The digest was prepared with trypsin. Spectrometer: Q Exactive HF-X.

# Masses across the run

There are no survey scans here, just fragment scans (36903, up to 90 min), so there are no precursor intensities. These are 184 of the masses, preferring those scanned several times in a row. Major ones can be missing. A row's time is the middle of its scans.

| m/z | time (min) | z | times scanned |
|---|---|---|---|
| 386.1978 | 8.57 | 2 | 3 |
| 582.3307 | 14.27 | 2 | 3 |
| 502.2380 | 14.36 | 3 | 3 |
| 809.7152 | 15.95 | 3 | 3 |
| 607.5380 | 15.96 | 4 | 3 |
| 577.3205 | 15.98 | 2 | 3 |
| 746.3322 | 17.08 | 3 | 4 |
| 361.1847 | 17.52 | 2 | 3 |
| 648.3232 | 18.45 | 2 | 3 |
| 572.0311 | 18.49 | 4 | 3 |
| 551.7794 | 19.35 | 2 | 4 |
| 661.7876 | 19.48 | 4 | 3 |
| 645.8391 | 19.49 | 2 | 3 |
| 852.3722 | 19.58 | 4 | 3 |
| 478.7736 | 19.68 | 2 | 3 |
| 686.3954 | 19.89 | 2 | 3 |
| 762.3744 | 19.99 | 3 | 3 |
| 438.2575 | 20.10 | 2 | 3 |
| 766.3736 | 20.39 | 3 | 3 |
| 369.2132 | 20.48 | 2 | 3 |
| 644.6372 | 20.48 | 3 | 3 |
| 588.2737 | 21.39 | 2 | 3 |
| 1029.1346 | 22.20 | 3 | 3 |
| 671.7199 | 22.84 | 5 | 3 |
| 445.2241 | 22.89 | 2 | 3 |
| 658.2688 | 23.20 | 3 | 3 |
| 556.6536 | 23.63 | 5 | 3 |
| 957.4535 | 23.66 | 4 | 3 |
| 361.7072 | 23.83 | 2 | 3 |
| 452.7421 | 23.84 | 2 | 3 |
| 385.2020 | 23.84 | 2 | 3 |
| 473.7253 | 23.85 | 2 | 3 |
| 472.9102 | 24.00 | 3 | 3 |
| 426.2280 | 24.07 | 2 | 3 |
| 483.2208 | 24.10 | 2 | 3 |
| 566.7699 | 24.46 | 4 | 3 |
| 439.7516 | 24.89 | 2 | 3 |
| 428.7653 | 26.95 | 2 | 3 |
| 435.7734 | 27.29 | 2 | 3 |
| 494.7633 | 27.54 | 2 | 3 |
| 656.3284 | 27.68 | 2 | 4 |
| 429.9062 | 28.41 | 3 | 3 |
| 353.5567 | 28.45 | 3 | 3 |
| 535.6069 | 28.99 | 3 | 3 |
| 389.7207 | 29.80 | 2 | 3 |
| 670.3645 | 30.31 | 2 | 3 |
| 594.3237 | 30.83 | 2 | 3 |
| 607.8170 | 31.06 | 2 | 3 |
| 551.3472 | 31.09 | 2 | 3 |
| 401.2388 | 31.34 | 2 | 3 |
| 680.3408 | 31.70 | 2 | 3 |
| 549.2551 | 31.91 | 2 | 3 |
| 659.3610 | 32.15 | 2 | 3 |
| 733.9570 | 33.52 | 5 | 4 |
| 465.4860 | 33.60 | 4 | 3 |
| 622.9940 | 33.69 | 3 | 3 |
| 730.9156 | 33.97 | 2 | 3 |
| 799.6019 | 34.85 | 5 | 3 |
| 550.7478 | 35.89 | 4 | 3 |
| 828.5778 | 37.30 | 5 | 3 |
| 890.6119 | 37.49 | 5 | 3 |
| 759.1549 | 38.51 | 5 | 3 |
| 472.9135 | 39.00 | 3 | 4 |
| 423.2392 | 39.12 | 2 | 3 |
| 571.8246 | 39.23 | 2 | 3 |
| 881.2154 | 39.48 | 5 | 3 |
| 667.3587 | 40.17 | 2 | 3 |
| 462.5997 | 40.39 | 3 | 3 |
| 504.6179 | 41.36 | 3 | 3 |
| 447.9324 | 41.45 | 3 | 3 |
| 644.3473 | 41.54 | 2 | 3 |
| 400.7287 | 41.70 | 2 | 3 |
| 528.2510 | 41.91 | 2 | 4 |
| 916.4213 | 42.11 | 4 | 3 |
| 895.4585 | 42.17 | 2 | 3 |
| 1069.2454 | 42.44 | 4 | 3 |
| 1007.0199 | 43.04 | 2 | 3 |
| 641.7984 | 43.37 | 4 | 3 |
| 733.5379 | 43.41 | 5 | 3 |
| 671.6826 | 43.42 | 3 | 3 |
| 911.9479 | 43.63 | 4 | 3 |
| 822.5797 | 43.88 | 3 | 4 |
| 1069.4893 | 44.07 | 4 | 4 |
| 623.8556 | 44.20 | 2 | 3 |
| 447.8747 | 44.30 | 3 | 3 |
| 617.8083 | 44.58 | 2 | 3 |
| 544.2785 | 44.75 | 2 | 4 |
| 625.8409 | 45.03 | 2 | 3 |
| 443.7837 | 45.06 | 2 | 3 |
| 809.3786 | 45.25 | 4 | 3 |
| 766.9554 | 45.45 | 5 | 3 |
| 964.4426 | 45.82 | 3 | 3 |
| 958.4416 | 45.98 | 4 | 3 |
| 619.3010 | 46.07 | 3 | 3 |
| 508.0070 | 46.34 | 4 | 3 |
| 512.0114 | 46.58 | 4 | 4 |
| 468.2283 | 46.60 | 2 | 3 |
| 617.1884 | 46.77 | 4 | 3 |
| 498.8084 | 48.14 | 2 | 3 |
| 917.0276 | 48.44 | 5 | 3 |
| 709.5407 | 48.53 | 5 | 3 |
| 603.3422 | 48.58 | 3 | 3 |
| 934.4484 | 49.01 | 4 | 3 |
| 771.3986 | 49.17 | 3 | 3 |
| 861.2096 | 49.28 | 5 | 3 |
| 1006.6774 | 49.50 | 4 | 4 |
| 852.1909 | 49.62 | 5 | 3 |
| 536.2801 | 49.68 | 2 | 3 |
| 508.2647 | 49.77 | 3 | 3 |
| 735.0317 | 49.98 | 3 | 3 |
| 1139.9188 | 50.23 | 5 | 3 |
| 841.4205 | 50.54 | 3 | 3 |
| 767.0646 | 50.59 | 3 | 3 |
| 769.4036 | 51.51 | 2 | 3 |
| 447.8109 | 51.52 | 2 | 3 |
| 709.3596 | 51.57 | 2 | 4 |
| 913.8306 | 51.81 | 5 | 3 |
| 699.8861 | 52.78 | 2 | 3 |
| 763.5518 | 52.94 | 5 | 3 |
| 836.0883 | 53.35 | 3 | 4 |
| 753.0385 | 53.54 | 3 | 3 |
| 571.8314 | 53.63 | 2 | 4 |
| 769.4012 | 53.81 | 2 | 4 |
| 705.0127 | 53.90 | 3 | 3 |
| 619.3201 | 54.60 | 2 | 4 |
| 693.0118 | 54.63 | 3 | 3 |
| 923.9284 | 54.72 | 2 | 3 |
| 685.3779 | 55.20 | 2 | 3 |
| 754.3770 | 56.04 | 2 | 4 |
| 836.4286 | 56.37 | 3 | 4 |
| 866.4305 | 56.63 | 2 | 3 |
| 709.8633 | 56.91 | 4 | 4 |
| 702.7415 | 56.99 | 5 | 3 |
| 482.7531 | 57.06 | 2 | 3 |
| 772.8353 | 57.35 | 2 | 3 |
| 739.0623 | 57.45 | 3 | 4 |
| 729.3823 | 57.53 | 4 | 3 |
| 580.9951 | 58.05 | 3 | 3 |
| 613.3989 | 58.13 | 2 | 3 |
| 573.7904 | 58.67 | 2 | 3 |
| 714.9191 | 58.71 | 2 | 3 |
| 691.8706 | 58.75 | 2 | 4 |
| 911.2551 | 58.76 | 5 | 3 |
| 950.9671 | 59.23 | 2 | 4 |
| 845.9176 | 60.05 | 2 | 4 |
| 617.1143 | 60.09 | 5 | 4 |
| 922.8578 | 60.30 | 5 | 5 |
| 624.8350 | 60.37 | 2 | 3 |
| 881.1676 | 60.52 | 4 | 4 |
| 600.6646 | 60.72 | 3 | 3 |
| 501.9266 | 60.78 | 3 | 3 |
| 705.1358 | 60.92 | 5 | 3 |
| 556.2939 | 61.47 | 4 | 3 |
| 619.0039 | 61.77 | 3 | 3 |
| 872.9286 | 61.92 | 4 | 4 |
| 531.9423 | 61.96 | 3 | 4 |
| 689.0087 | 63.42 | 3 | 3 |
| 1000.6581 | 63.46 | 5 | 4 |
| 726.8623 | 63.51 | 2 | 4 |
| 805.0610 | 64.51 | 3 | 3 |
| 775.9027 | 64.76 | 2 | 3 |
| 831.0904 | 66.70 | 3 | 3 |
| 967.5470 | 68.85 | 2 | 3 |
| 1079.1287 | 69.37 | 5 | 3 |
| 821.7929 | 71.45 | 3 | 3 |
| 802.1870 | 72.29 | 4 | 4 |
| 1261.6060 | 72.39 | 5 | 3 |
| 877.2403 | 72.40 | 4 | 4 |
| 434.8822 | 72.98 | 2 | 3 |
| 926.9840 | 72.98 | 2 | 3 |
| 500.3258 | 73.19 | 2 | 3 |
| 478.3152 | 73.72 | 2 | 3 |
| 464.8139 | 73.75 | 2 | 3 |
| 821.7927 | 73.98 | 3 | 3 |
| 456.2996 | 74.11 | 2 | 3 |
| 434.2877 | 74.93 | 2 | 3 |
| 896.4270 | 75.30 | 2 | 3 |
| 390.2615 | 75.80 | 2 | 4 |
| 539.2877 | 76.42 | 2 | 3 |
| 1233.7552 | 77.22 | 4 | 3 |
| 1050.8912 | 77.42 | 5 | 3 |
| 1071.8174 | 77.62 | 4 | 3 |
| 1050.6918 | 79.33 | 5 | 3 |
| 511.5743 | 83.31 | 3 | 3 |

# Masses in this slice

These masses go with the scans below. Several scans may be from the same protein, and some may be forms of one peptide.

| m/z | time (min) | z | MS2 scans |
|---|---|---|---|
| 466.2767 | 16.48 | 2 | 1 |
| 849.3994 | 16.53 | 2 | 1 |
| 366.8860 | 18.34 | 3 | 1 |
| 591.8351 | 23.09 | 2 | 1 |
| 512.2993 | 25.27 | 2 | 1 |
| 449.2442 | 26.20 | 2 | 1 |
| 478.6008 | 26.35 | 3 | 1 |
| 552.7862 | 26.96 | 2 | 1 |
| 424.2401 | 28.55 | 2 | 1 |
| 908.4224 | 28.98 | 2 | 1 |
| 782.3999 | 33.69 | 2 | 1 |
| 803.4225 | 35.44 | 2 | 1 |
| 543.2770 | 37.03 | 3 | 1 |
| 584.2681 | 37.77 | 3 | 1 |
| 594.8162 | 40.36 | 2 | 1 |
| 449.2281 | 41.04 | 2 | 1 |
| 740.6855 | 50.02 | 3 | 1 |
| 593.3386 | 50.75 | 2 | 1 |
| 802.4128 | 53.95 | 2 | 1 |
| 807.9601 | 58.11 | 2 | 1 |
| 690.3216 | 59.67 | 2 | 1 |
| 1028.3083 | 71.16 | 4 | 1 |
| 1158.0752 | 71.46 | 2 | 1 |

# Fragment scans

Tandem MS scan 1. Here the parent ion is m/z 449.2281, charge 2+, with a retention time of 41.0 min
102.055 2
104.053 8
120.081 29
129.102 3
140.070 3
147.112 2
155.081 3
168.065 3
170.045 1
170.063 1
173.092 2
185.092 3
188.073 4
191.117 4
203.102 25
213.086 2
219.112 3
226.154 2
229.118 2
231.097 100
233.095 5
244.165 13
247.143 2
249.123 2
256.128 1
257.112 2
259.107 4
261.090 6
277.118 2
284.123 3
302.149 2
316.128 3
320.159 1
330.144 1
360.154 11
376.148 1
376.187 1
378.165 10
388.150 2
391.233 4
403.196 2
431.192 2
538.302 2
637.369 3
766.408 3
Identified fragments:
y1 +K 147.112
y2 +P 244.165
y3 +F 391.233
y4 +F 538.302
y5 +V 637.369
y6 +E 766.408
b2 +ME 261.090
b3 +V 360.154
y1-H2O 129.102
y2-H2O 226.154
a2 233.095
EVF internal 376.187
imm. E 102.055
imm. M 104.053
imm. F 120.081
Top candidate: MEVFFPK - 99%

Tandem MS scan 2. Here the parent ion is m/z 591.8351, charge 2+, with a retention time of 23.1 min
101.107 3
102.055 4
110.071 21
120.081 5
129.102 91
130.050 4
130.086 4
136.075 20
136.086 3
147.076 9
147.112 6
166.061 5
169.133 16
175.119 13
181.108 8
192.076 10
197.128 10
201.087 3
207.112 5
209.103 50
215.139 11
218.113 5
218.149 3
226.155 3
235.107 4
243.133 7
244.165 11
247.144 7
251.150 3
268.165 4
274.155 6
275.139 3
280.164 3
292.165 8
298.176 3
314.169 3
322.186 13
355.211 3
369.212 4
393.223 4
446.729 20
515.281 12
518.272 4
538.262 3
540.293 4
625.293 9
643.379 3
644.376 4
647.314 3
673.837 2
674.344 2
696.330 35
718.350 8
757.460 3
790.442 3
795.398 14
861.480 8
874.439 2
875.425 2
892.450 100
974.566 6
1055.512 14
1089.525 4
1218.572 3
Identified fragments:
y1 +Q 147.076
y2 +A 218.113
y5 +PTV 515.281
y6 +K 643.379
y7 +F 790.442
y8 +A 861.480
y9 +I 974.566
b2 +AH 209.103
b3 +I 322.186
b4 +A 393.223
b5 +F 540.293
y1-NH3 130.050
y2-NH3 201.087
a2 181.108
PTV-H2O internal 280.164
PTV internal 298.176
PTVA internal 369.212
imm. K 101.107
imm. H 110.071
imm. F 120.081
Top candidate: AHIAFKPTVAQ - 99%

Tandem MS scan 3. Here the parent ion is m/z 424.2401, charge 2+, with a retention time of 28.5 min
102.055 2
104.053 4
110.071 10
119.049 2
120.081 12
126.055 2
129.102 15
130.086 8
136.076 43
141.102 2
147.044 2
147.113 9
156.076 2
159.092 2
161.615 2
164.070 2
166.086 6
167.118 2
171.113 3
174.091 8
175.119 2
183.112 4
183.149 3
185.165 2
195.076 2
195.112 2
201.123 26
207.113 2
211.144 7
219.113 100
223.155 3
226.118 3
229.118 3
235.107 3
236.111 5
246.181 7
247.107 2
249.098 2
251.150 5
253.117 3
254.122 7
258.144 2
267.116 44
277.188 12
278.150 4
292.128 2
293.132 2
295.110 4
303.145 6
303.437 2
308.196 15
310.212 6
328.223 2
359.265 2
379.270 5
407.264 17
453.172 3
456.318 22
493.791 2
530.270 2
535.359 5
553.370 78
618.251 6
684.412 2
Identified fragments:
y1 +K 147.113
y2 +V 246.181
y3 +I 359.265
y4 +P 456.318
y5 +P 553.370
y5(2+) 277.188
y6 +M 684.412
b2 +YM 295.110
y1-H2O 129.102
y1-NH3 130.086
a2 267.116
PP-CO internal 167.118
PI-CO internal 183.149
PP internal 195.112
PI internal 211.144
PPI internal 308.196
PIV internal 310.212
PPIV internal 407.264
imm. M 104.053
imm. Y 136.076
Top candidate: YMPPIVK - 99%

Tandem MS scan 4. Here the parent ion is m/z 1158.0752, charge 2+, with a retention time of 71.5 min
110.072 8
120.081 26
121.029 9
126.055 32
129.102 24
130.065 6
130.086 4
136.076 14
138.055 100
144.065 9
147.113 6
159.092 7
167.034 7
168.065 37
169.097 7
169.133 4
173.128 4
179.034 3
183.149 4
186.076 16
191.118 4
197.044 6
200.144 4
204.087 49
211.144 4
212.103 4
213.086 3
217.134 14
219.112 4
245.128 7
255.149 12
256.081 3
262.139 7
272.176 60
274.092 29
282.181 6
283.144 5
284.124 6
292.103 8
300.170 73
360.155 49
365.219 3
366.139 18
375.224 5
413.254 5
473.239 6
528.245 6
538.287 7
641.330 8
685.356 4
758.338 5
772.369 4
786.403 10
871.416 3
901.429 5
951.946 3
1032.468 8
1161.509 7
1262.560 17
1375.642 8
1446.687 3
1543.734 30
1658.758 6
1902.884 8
Identified fragments:
y1 +K 147.113
y2 +D 262.139
y3 +L 375.224
y4 +Y 538.287
y5 +F 685.356
y6 +T 786.403
y7 +D 901.429
y8 +M 1032.468
y9 +E 1161.509
y10 +T 1262.560
y11 +L 1375.642
y12 +A 1446.687
y13 +P 1543.734
y13(2+) 772.369
y14 +D 1658.758
y16 +PF 1902.884
y16(2+) 951.946
b2 +WL 300.170
b3 +I 413.254
y1-H2O 129.102
y1-NH3 130.086
a2 272.176
PAL internal 282.181
DPA internal 284.124
PFD internal 360.155
IPFD internal 473.239
PFDPA internal 528.245
PFDPAL internal 641.330
imm. F 120.081
imm. Y 136.076
imm. W 159.092
Top candidate: WLIPFDPALTEMDTFYLDK - 99%

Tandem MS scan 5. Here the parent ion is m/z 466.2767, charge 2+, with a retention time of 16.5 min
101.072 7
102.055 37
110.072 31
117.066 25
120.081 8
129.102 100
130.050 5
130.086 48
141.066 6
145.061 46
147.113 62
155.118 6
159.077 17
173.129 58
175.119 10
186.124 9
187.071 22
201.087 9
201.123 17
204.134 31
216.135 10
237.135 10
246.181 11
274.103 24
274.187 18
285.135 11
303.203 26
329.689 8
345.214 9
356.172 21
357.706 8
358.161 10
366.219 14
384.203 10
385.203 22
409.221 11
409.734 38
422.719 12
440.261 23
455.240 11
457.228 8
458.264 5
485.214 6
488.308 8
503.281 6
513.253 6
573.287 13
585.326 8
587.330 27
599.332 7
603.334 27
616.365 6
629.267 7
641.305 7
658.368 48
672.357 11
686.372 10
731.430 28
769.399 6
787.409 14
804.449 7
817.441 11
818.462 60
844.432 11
Identified fragments:
y1 +K 147.113
y2 +V 246.181
y4 +EL 488.308
y5 +D 603.334
y6 +K 731.430
y6(2+) 366.219
y7 +S 818.462
y7(2+) 409.734
b2 +LS 201.123
b5 +KDE 573.287
b6 +L 686.372
y1-H2O 129.102
y1-NH3 130.086
y5-H2O 585.326
y6-NH3(2+) 357.706
a2 173.129
DEL internal 358.161
DELV internal 457.228
imm. E 102.055
Top candidate: LSKDELVK - 99%

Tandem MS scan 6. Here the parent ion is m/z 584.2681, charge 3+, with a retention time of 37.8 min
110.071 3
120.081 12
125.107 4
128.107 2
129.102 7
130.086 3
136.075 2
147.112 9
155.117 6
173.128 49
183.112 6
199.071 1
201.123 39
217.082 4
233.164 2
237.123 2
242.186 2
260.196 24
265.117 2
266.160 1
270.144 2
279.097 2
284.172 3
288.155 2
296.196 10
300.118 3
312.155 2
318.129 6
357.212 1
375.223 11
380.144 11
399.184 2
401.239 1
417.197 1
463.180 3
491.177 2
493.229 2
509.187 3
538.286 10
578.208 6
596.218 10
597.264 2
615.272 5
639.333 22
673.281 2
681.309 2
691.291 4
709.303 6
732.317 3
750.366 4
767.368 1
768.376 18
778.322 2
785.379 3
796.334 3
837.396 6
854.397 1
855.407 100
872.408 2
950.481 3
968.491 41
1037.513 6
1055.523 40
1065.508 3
Identified fragments:
y1 +K 147.112
y2 +H 284.172
y5 +TDD 615.272
y7 +GI 785.379
y8 +S 872.408
b7 732.317
y1-H2O 129.102
y1-NH3 130.086
y2-H2O 266.160
y5-H2O 597.264
y7-H2O 767.368
y8-H2O 854.397
a2 233.164
imm. H 110.071
imm. F 120.081
Top candidate: IFTSDAD(-h2o)FSGITDDHK - 10%; IFTSD(-h2o)ADFSGITDDHK - 10%; IFT(-h2o)SDADFSGITDDHK - 10%; IFTS(-h2o)DADFSGITDDHK - 5%

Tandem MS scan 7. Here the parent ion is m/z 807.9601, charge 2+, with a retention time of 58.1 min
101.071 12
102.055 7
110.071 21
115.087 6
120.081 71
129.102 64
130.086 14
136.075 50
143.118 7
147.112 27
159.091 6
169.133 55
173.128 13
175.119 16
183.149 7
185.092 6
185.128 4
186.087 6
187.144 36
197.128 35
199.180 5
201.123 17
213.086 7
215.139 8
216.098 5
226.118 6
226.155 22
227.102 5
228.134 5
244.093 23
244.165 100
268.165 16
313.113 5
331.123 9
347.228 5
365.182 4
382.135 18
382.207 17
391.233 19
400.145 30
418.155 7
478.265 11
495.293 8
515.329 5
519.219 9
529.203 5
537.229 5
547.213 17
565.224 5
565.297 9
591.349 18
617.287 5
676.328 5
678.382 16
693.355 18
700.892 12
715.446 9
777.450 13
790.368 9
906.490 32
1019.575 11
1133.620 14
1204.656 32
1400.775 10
Identified fragments:
y1 +K 147.112
y3 +TV 347.228
y5 +PF 591.349
y6 +S 678.382
y7 +V 777.450
y8 +E 906.490
y9 +I 1019.575
y10 +N 1133.620
y11 +A 1204.656
y13 +PV 1400.775
y13(2+) 700.892
b2 +TI 215.139
y1-H2O 129.102
y1-NH3 130.086
b2-H2O 197.128
a2 187.144
PVA internal 268.165
PVAN internal 382.207
PVANI internal 495.293
imm. E 102.055
imm. F 120.081
Top candidate: TIPVANIEVSPFTVK - 99%

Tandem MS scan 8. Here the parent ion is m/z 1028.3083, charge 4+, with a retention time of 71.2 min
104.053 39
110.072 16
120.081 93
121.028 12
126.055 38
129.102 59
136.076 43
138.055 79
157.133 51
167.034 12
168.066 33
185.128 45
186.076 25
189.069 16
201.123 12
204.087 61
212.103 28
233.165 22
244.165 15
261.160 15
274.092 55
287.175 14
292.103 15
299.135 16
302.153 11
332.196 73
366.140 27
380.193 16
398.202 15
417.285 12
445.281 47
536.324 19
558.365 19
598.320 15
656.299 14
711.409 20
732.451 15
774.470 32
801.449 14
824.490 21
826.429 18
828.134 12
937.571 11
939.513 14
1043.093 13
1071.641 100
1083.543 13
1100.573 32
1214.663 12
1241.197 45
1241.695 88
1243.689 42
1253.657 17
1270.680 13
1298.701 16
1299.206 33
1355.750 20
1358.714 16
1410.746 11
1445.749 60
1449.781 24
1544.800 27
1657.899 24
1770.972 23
Identified fragments:
y7 774.470
y10 +PTV 1071.641
y10(2+) 536.324
y12 +GD 1243.689
y13 +D 1358.714
y14 +S 1445.749
y16 +LV 1657.899
y17 +I 1770.972
y24(2+) 1241.197
y25(2+) +D 1298.701
b2 +AI 185.128
b3 +F 332.196
b4 +I 445.281
b5 +L 558.365
b7 +NE 801.449
b10 +ANN 1100.573
b12 +LG 1270.680
y1-H2O 129.102
b10-NH3 1083.543
b12-NH3 1253.657
a2 157.133
a4 417.285
GM internal 189.069
SL internal 201.123
PN internal 212.103
IF-CO internal 233.165
IF internal 261.160
PNS internal 299.135
LGM internal 302.153
PNSV internal 398.202
PNSVSL internal 598.320
imm. M 104.053
imm. F 120.081
y24(2+) 13C 1241.695
y25(2+) 13C 1299.206
Top candidate: AIFILNEANNLGMLDPNSVSLIILVSDGDPTVGELKLSK - 90%

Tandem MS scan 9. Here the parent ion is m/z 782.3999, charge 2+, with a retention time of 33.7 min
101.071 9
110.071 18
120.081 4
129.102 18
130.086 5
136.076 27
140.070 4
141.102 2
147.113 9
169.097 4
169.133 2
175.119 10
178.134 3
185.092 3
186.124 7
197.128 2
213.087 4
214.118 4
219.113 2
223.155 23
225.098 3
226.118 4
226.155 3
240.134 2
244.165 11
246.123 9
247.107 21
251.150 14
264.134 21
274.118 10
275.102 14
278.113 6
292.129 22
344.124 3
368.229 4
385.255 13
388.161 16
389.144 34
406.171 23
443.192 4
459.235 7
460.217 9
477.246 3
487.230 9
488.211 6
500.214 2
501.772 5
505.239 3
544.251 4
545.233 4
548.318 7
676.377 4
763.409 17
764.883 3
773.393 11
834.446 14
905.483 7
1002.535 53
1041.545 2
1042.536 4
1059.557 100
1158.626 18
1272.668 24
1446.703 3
Identified fragments:
y1 +R 175.119
y3 +PL 385.255
y4 +Y 548.318
y5 +Q 676.377
y6 +S 763.409
y7 +A 834.446
y8 +A 905.483
y9 +P 1002.535
y9(2+) 501.772
y10 +G 1059.557
y11 +V 1158.626
y12 +N 1272.668
b2 +QY 292.129
b3 +N 406.171
b4 +V 505.239
y3-NH3 368.229
y10-H2O 1041.545
y10-NH3 1042.536
b2-H2O 274.118
b2-NH3 275.102
b3-H2O 388.161
b3-NH3 389.144
b4-H2O 487.230
b4-NH3 488.211
b5-H2O 544.251
b5-NH3 545.233
a1 101.071
a2 264.134
a4 477.246
prec-H2O(2+) 773.393
PA-CO internal 141.102
PA internal 169.097
NV-CO internal 186.124
NV internal 214.118
GPA internal 226.118
PAA internal 240.134
YN internal 278.113
imm. Y 136.076
Top candidate: QYNVGPAASQYPLR - 99%

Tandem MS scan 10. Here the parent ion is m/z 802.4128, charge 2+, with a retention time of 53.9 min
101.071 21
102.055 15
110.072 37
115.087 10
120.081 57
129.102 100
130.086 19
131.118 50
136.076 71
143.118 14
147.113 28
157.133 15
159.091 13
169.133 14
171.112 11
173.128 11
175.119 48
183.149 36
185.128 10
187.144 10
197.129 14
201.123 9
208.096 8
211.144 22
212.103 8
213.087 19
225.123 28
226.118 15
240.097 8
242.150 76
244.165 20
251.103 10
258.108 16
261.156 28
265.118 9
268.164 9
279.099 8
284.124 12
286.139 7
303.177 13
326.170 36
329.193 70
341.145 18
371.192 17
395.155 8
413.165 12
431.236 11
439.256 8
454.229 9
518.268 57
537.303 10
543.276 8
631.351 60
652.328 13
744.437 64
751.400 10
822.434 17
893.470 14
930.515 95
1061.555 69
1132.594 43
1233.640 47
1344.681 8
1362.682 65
Identified fragments:
y1 +R 175.119
y2 +Q 303.177
y3 +Q 431.236
y4 +S 518.268
y5 +L 631.351
y6 +L 744.437
y7 +W 930.515
y8 +M 1061.555
y9 +A 1132.594
y10 +T 1233.640
y11 +E 1362.682
b2 +LQ 242.150
b3 +E 371.192
b5 +TA 543.276
y11-H2O 1344.681
b2-NH3 225.123
b4-H2O 454.229
LS-CO internal 173.128
LS internal 201.123
QE-H2O internal 240.097
QE internal 258.108
imm. Q 101.071
imm. E 102.055
imm. W 159.091
Top candidate: LQETAMWLLSQQR - 99%

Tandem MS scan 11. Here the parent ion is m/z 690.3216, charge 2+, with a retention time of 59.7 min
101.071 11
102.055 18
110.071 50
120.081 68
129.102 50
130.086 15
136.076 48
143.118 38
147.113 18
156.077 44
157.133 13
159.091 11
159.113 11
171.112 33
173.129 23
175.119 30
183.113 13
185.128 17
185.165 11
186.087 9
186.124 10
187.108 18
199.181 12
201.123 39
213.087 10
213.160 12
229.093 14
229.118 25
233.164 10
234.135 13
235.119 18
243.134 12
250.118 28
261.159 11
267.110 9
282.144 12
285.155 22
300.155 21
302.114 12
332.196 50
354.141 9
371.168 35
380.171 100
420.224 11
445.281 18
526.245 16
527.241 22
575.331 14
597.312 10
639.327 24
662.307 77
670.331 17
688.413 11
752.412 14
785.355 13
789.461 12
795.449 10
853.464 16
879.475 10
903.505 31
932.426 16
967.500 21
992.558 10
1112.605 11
Identified fragments:
y1 +H 156.077
y3 +SQ 371.168
y5 +WI 670.331
y6 +D 785.355
y7 +F 932.426
b2 +VA 171.112
b3 +N 285.155
y2-NH3 267.110
y3-NH3 354.141
a2 143.118
imm. Q 101.071
imm. H 110.071
imm. F 120.081
imm. Y 136.076
imm. W 159.091
Top candidate: VANYFDWISQH - 99%

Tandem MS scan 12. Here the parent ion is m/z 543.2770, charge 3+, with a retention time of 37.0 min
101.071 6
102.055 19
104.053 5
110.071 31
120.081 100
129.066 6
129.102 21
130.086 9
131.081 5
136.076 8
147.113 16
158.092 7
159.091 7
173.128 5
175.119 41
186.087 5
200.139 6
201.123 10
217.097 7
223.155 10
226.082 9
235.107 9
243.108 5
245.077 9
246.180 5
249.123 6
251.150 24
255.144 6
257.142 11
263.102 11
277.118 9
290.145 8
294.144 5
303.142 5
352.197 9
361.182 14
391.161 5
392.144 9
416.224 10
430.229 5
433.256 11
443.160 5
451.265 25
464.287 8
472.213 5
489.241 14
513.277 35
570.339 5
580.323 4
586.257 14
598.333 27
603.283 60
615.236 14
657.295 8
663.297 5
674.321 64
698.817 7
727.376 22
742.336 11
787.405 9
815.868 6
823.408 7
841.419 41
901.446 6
Identified fragments:
y1 +R 175.119
y2 +D 290.145
y3 +A 361.182
y4 +Q 489.241
y5 +N 603.283
y6 +A 674.321
y7 +L 787.405
y8 +N 901.446
b2 +HL 251.150
b3 +T 352.197
b4 +V 451.265
b5 +F 598.333
b6 +E 727.376
b7 +N 841.419
b9(2+) +LA 513.277
y1-NH3 158.092
y4-NH3 472.213
y5-NH3 586.257
y6-NH3 657.295
b4-H2O 433.256
b5-H2O 580.323
b7-H2O 823.408
a2 223.155
a5 570.339
TV-CO internal 173.128
AN internal 186.087
TV internal 201.123
NQ internal 243.108
FE-CO internal 249.123
FE internal 277.118
FEN internal 391.161
imm. Q 101.071
imm. E 102.055
imm. H 110.071
imm. F 120.081
Top candidate: HLTVFENLANQADR - 99%

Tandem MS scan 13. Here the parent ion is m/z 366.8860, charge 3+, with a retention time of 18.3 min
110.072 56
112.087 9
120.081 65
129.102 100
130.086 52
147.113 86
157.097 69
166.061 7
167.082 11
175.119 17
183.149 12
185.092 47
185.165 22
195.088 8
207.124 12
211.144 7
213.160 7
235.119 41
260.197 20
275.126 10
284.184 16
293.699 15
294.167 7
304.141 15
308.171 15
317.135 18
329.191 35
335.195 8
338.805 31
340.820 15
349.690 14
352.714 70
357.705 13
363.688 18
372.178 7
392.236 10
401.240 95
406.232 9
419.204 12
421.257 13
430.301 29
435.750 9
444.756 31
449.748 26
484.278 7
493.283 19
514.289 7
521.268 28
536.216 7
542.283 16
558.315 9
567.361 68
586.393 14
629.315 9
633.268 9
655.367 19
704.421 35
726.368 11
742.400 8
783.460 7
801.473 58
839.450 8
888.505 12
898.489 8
Identified fragments:
y1 +K 147.113
y2 +L 260.197
y4 +GL 430.301
y5 +H 567.361
y5(2+) 284.184
y6 +H 704.421
y6(2+) 352.714
y7 +P 801.473
y7(2+) 401.240
y8 +S 888.505
y8(2+) 444.756
y9(2+) +P 493.283
y9(3+) 329.191
b2 +LP 211.144
b7 726.368
b7(2+) 363.688
b8 +L 839.450
y1-H2O 129.102
y1-NH3 130.086
y8-H2O(2+) 435.750
y9-H2O(2+) 484.278
a2 183.149
PS-CO internal 157.097
PS-H2O internal 167.082
PS internal 185.092
HG internal 195.088
PH-CO internal 207.124
PH internal 235.119
HH internal 275.126
HGL internal 308.171
PHH internal 372.178
PSPH internal 419.204
HGLL internal 421.257
PHHGL internal 542.283
PHHGLL internal 655.367
imm. H 110.072
Top candidate: LPSPHHGLLK - 99%

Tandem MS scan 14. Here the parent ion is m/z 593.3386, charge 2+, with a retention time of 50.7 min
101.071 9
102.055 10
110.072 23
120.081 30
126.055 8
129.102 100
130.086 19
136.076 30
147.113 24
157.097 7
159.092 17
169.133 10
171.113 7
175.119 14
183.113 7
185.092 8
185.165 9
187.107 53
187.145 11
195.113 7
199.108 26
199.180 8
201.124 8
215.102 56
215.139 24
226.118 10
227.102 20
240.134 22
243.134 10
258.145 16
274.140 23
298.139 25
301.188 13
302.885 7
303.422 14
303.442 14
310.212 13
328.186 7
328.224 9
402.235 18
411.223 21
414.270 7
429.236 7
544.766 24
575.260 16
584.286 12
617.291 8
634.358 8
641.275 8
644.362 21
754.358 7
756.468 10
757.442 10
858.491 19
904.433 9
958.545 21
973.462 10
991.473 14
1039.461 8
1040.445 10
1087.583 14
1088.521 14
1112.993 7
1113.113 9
Identified fragments:
y3 +PTG 274.140
y4 +K 402.235
y6 +IE 644.362
y7 +I 757.442
y8 +T 858.491
b2 +DV 215.102
b3 +L 328.186
b4 +T 429.236
b4-H2O 411.223
a2 187.107
LTI-H2O internal 310.212
LTI internal 328.224
imm. E 102.055
Top candidate: DVLTIIEKPTG - 99%

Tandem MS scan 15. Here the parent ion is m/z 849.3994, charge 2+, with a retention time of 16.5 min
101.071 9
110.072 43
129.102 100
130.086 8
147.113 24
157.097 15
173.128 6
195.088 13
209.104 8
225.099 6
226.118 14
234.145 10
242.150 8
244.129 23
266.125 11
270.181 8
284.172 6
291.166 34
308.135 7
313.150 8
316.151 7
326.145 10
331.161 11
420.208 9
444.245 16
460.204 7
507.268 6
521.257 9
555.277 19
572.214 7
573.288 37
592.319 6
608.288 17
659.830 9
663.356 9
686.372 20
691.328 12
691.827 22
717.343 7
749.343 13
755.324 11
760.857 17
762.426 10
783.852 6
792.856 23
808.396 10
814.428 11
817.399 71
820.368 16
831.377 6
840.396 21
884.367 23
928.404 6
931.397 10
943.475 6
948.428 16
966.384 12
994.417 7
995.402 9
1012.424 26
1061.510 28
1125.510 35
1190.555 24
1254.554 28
Identified fragments:
y1 +K 147.113
y2 +S 234.145
y3 +G 291.166
y4 +E 420.208
y5 +T 521.257
y6 +S 608.288
y7 +M(ox) 755.324
y8 +E 884.367
y9 +Q 1012.424
y10 +L 1125.510
y11 +E 1254.554
y12(2+) +K 691.827
y13(2+) +D 749.343
y14(2+) +S 792.856
b3 +ISD 316.151
b4 +K 444.245
b5 +E 573.288
b6 +L 686.372
b7 +Q 814.428
b8 +E 943.475
y1-H2O 129.102
y1-NH3 130.086
y7-CH4SO 691.328
y8-CH4SO 820.368
y9-CH4SO 948.428
y9-H2O 994.417
y9-NH3 995.402
y10-CH4SO 1061.510
y11-CH4SO 1190.555
y12-CH4SO(2+) 659.830
y13-CH4SO(2+) 717.343
y14-CH4SO(2+) 760.857
y14-H2O(2+) 783.852
b5-H2O 555.277
a2 173.128
prec-CH4SO(2+) 817.399
prec-H2O(2+) 840.396
LQ internal 242.150
DK internal 244.129
SDK-H2O internal 313.150
SDK internal 331.161
SDKE internal 460.204
imm. Q 101.071
Top candidate: ISDKELQEM(ox)STEGSK - 99%

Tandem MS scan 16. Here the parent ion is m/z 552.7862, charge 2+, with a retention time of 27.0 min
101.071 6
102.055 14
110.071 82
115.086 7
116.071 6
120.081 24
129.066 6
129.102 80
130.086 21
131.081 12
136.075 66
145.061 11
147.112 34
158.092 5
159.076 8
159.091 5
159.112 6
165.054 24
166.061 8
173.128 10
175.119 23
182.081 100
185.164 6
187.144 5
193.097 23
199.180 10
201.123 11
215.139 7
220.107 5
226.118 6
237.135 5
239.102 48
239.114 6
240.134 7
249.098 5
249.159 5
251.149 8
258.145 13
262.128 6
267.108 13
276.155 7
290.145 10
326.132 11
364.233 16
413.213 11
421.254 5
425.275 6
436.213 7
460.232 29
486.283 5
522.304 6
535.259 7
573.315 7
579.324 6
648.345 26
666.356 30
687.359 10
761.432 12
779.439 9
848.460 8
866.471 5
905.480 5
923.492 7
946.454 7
Identified fragments:
y1 +Y 182.081
y2 +G 239.102
y3 +S 326.132
b3 +ILH 364.233
b4 +G 421.254
b5 +T 522.304
b6 +G 579.324
b7 +S 666.356
b8 +I 779.439
b9 +S 866.471
b10 +G 923.492
b7-H2O 648.345
b8-H2O 761.432
b9-H2O 848.460
b10-H2O 905.480
a2 199.180
GT-CO internal 131.081
GS internal 145.061
GT internal 159.076
SI-CO internal 173.128
SI internal 201.123
GSI-H2O internal 240.134
LH internal 251.149
GSI internal 258.145
imm. H 110.071
imm. Y 136.075
Top candidate: ILHGTGSISGY - 99%

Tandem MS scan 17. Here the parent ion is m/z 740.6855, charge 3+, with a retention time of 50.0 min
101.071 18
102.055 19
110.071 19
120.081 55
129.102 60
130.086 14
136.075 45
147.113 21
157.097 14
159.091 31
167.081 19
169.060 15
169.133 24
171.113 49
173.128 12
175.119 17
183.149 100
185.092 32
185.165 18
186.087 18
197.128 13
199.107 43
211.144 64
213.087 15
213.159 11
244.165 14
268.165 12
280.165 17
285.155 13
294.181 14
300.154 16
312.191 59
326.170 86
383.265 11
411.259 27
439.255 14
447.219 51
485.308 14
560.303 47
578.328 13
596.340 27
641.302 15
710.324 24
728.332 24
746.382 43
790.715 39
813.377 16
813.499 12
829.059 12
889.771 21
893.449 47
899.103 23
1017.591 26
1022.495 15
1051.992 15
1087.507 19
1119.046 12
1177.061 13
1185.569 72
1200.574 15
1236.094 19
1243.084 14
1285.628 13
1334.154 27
Identified fragments:
y1 +K 147.113
y4 +GNE 447.219
y5 +L 560.303
y6 +W 746.382
y7 +F 893.449
y8 +E 1022.495
b6 641.302
b7 +S 728.332
y1-H2O 129.102
y1-NH3 130.086
b2-H2O 169.060
b7-H2O 710.324
a1 102.055
LGN internal 285.155
imm. H 110.071
imm. F 120.081
imm. W 159.091
Top candidate: EGFGHLSPTGNTEFWLGNEK - 90%

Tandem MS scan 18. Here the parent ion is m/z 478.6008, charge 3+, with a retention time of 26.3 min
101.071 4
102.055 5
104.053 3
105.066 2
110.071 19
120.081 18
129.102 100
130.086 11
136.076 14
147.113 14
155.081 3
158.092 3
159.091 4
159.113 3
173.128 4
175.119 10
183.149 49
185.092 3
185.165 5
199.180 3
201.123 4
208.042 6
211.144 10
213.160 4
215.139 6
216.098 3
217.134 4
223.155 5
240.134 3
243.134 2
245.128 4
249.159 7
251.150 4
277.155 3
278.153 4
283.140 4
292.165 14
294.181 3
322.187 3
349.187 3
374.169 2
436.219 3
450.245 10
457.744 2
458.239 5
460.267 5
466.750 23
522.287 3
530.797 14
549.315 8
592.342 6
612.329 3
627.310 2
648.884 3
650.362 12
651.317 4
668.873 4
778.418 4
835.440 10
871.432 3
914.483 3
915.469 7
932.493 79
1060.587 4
Identified fragments:
y1 +R 175.119
y2 +F 322.187
y3 +Q 450.245
y4 +V 549.315
y5 +T 650.362
y6 +Q 778.418
y7 +G 835.440
y8 +P 932.493
y8(2+) 466.750
y9 +K 1060.587
y9(2+) 530.797
y10(2+) +Y 612.329
y11(2+) +I 668.873
b2 +PI 211.144
y1-NH3 158.092
y8-H2O 914.483
y8-NH3 915.469
y8-H2O(2+) 457.744
y8-NH3(2+) 458.239
y9-NH3(2+) 522.287
a2 183.149
PG internal 155.081
TV-CO internal 173.128
TV internal 201.123
IY-CO internal 249.159
IY internal 277.155
PGQ internal 283.140
YK internal 292.165
imm. Q 101.071
imm. F 120.081
imm. Y 136.076
Top candidate: PIYKPGQTVQFR - 99%

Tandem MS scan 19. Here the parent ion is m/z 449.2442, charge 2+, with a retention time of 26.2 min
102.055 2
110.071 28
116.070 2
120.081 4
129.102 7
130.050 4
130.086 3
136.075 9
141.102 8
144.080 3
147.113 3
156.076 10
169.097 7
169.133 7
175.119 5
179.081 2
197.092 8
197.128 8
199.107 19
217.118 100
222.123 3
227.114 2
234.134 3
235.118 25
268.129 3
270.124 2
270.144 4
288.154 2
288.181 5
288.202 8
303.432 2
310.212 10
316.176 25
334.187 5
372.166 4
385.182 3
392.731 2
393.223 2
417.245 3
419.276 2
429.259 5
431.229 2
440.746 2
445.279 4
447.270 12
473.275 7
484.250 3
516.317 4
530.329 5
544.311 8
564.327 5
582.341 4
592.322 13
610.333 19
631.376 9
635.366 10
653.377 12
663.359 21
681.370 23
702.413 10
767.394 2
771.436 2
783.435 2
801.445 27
Identified fragments:
y2 +PT 217.118
y3 +A 288.154
b2 +HP 235.118
b3 +V 334.187
b4 +L 447.270
b5 +Y 610.333
b6 +A 681.370
y1-H2O 102.055
y2-H2O 199.107
y3-H2O 270.144
b3-H2O 316.176
b4-H2O 429.259
b5-H2O 592.322
a4 419.276
a5 582.341
a6 653.377
AP-CO internal 141.102
AP internal 169.097
PV-CO internal 169.133
PV internal 197.128
PVL internal 310.212
PVLY internal 473.275
PVLYA internal 544.311
imm. H 110.071
imm. Y 136.075
Top candidate: HPVLYAPT - 98%

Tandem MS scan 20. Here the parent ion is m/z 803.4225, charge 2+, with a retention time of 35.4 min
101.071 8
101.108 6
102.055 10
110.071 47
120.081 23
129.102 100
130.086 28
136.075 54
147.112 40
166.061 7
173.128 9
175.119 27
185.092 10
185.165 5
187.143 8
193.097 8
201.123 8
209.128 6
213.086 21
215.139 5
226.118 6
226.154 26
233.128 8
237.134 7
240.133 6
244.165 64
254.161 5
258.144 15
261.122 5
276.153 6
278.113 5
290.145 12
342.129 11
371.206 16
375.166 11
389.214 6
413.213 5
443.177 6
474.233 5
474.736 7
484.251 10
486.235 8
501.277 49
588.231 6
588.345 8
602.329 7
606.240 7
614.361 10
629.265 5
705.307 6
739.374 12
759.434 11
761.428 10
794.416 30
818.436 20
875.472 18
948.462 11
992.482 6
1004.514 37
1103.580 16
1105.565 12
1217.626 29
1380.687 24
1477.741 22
Identified fragments:
y1 +R 175.119
y4 +PQT 501.277
y5 +I 614.361
y6 +F 761.428
y7 +N 875.472
y8 +E 1004.514
y9 +V 1103.580
y10 +N 1217.626
y11 +Y 1380.687
y12 +P 1477.741
y12(2+) 739.374
b2 +KP 226.154
b3 +Y 389.214
b5 +NV 602.329
b8 +ENF 992.482
b9 +I 1105.565
y4-NH3 484.251
b2-NH3 209.128
b3-H2O 371.206
b4-NH3 486.235
a1 101.108
prec-H2O(2+) 794.416
PQ internal 226.118
PY-CO internal 233.128
PY internal 261.122
YN internal 278.113
PYN internal 375.166
PYNV internal 474.233
imm. Q 101.071
imm. E 102.055
imm. F 120.081
imm. Y 136.075
Top candidate: KPYNVENFIPQTR - 99%

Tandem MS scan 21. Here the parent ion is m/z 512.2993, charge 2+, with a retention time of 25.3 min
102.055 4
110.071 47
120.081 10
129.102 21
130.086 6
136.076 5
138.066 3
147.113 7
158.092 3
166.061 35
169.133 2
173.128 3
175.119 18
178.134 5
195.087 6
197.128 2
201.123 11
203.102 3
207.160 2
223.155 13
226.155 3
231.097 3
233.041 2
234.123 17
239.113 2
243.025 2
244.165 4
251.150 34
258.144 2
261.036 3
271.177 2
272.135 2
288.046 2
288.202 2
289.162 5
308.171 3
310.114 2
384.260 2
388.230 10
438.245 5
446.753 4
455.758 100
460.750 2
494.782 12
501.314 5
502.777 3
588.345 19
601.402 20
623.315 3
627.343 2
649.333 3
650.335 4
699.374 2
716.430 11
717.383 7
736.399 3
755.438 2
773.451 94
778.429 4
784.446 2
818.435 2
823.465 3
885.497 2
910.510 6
Identified fragments:
y1 +R 175.119
y2 +L 288.202
y5 +SLL 601.402
y6 +D 716.430
y7 +G 773.451
y8 +H 910.510
y8(2+) 455.758
b2 +IH 251.150
b3 +G 308.171
b6 +DSL 623.315
b7 +L 736.399
y1-NH3 158.092
y2-NH3 271.177
y3-NH3 384.260
y7-H2O 755.438
y8-H2O(2+) 446.753
a2 223.155
SL-CO internal 173.128
HG internal 195.087
SL internal 201.123
HGD internal 310.114
imm. H 110.071
Top candidate: IHGDSLLLR - 99%

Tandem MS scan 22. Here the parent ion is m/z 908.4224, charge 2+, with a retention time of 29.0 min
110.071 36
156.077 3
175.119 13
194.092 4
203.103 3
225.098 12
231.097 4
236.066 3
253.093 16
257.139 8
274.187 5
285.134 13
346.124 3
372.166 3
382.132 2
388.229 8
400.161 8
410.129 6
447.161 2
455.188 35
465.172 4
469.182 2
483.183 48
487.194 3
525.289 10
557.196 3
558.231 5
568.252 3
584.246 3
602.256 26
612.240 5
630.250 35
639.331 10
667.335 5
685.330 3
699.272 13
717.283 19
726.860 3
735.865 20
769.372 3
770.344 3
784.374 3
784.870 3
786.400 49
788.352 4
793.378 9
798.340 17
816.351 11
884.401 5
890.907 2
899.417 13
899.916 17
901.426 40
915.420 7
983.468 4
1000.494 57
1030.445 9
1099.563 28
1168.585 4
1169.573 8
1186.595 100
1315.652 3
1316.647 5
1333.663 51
Identified fragments:
y1 +R 175.119
y2 +V 274.187
y3 +N 388.229
y4 +H 525.289
y5 +N 639.331
y6 +F 786.400
y7 +D 901.426
y8 +V 1000.494
y9 +V 1099.563
y10 +S 1186.595
y11 +F 1333.663
y11(2+) 667.335
y12(2+) +H 735.865
y13(2+) +D 793.378
b2 +TE 231.097
b3 +D 346.124
b4 +H 483.183
b5 +F 630.250
b6 +S 717.283
b7 +V 816.351
b8 +V 915.420
b9 +D 1030.445
y6-NH3 769.372
y7-NH3 884.401
y8-NH3 983.468
y10-H2O 1168.585
y10-NH3 1169.573
y11-H2O 1315.652
y11-NH3 1316.647
y12-H2O(2+) 726.860
y13-H2O(2+) 784.374
y13-NH3(2+) 784.870
b4-H2O 465.172
b5-H2O 612.240
b6-H2O 699.272
b7-H2O 798.340
a2 203.103
a4 455.188
a5 602.256
a7 788.352
prec-H2O(2+) 899.417
prec-NH3(2+) 899.916
DH-CO internal 225.098
DH internal 253.093
HF-CO internal 257.139
HF internal 285.134
HFS internal 372.166
EDH internal 382.132
DHF internal 400.161
DHFS internal 487.194
imm. H 110.071
Top candidate: TEDHFSVVDFNHNVR - 99%

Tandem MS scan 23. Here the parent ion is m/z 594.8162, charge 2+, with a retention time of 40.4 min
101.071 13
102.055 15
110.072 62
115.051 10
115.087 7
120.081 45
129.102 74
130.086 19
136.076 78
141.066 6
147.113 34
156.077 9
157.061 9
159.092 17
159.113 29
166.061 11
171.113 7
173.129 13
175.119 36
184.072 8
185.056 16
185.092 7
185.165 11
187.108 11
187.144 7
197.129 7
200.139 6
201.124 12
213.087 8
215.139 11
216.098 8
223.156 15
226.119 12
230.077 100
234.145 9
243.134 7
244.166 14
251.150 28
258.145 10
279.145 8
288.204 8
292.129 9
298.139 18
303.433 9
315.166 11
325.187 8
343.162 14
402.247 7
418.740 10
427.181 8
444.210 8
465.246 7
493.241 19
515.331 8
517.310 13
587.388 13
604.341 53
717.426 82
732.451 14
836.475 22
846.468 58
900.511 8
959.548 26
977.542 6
Identified fragments:
y1 +R 175.119
y2 +L 288.204
y4 +TQ 517.310
y5 +S 604.341
y6 +L 717.426
y7 +E 846.468
y8 +L 959.548
b2 +NN(deam) 230.077
b3 +L 343.162
a3 315.166
imm. Q 101.071
imm. E 102.055
Top candidate: NN(deam)LELSTQLR - 70%; N(deam)NLELSTQLR - 30%

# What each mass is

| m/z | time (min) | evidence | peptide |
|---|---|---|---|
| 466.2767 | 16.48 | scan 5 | LSKDELVK |
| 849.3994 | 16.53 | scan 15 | ISDKELQEM(ox)STEGSK |
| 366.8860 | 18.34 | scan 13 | LPSPHHGLLK |
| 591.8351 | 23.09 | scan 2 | AHIAFKPTVAQ |
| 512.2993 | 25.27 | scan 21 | IHGDSLLLR |
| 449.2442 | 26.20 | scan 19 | HPVLYAPT |
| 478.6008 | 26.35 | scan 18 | PIYKPGQTVQFR |
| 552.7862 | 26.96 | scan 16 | ILHGTGSISGY |
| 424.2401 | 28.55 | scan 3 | YMPPIVK |
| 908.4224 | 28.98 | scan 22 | TEDHFSVVDFNHNVR |
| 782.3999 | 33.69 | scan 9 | QYNVGPAASQYPLR |
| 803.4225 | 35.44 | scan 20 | KPYNVENFIPQTR |
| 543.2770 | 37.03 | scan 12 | HLTVFENLANQADR |
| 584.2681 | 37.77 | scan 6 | IFTSDAD(-h2o)FSGITDDHK (only a guess) |
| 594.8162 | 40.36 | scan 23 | NN(deam)LELSTQLR (site uncertain) |
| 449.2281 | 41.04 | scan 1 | MEVFFPK |
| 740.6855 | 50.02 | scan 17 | EGFGHLSPTGNTEFWLGNEK |
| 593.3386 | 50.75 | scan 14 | DVLTIIEKPTG |
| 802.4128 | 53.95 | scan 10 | LQETAMWLLSQQR |
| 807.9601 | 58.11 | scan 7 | TIPVANIEVSPFTVK |
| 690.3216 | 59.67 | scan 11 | VANYFDWISQH |
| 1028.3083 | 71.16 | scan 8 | AIFILNEANNLGMLDPNSVSLIILVSDGDPTVGELKLSK |
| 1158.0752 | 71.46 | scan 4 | WLIPFDPALTEMDTFYLDK |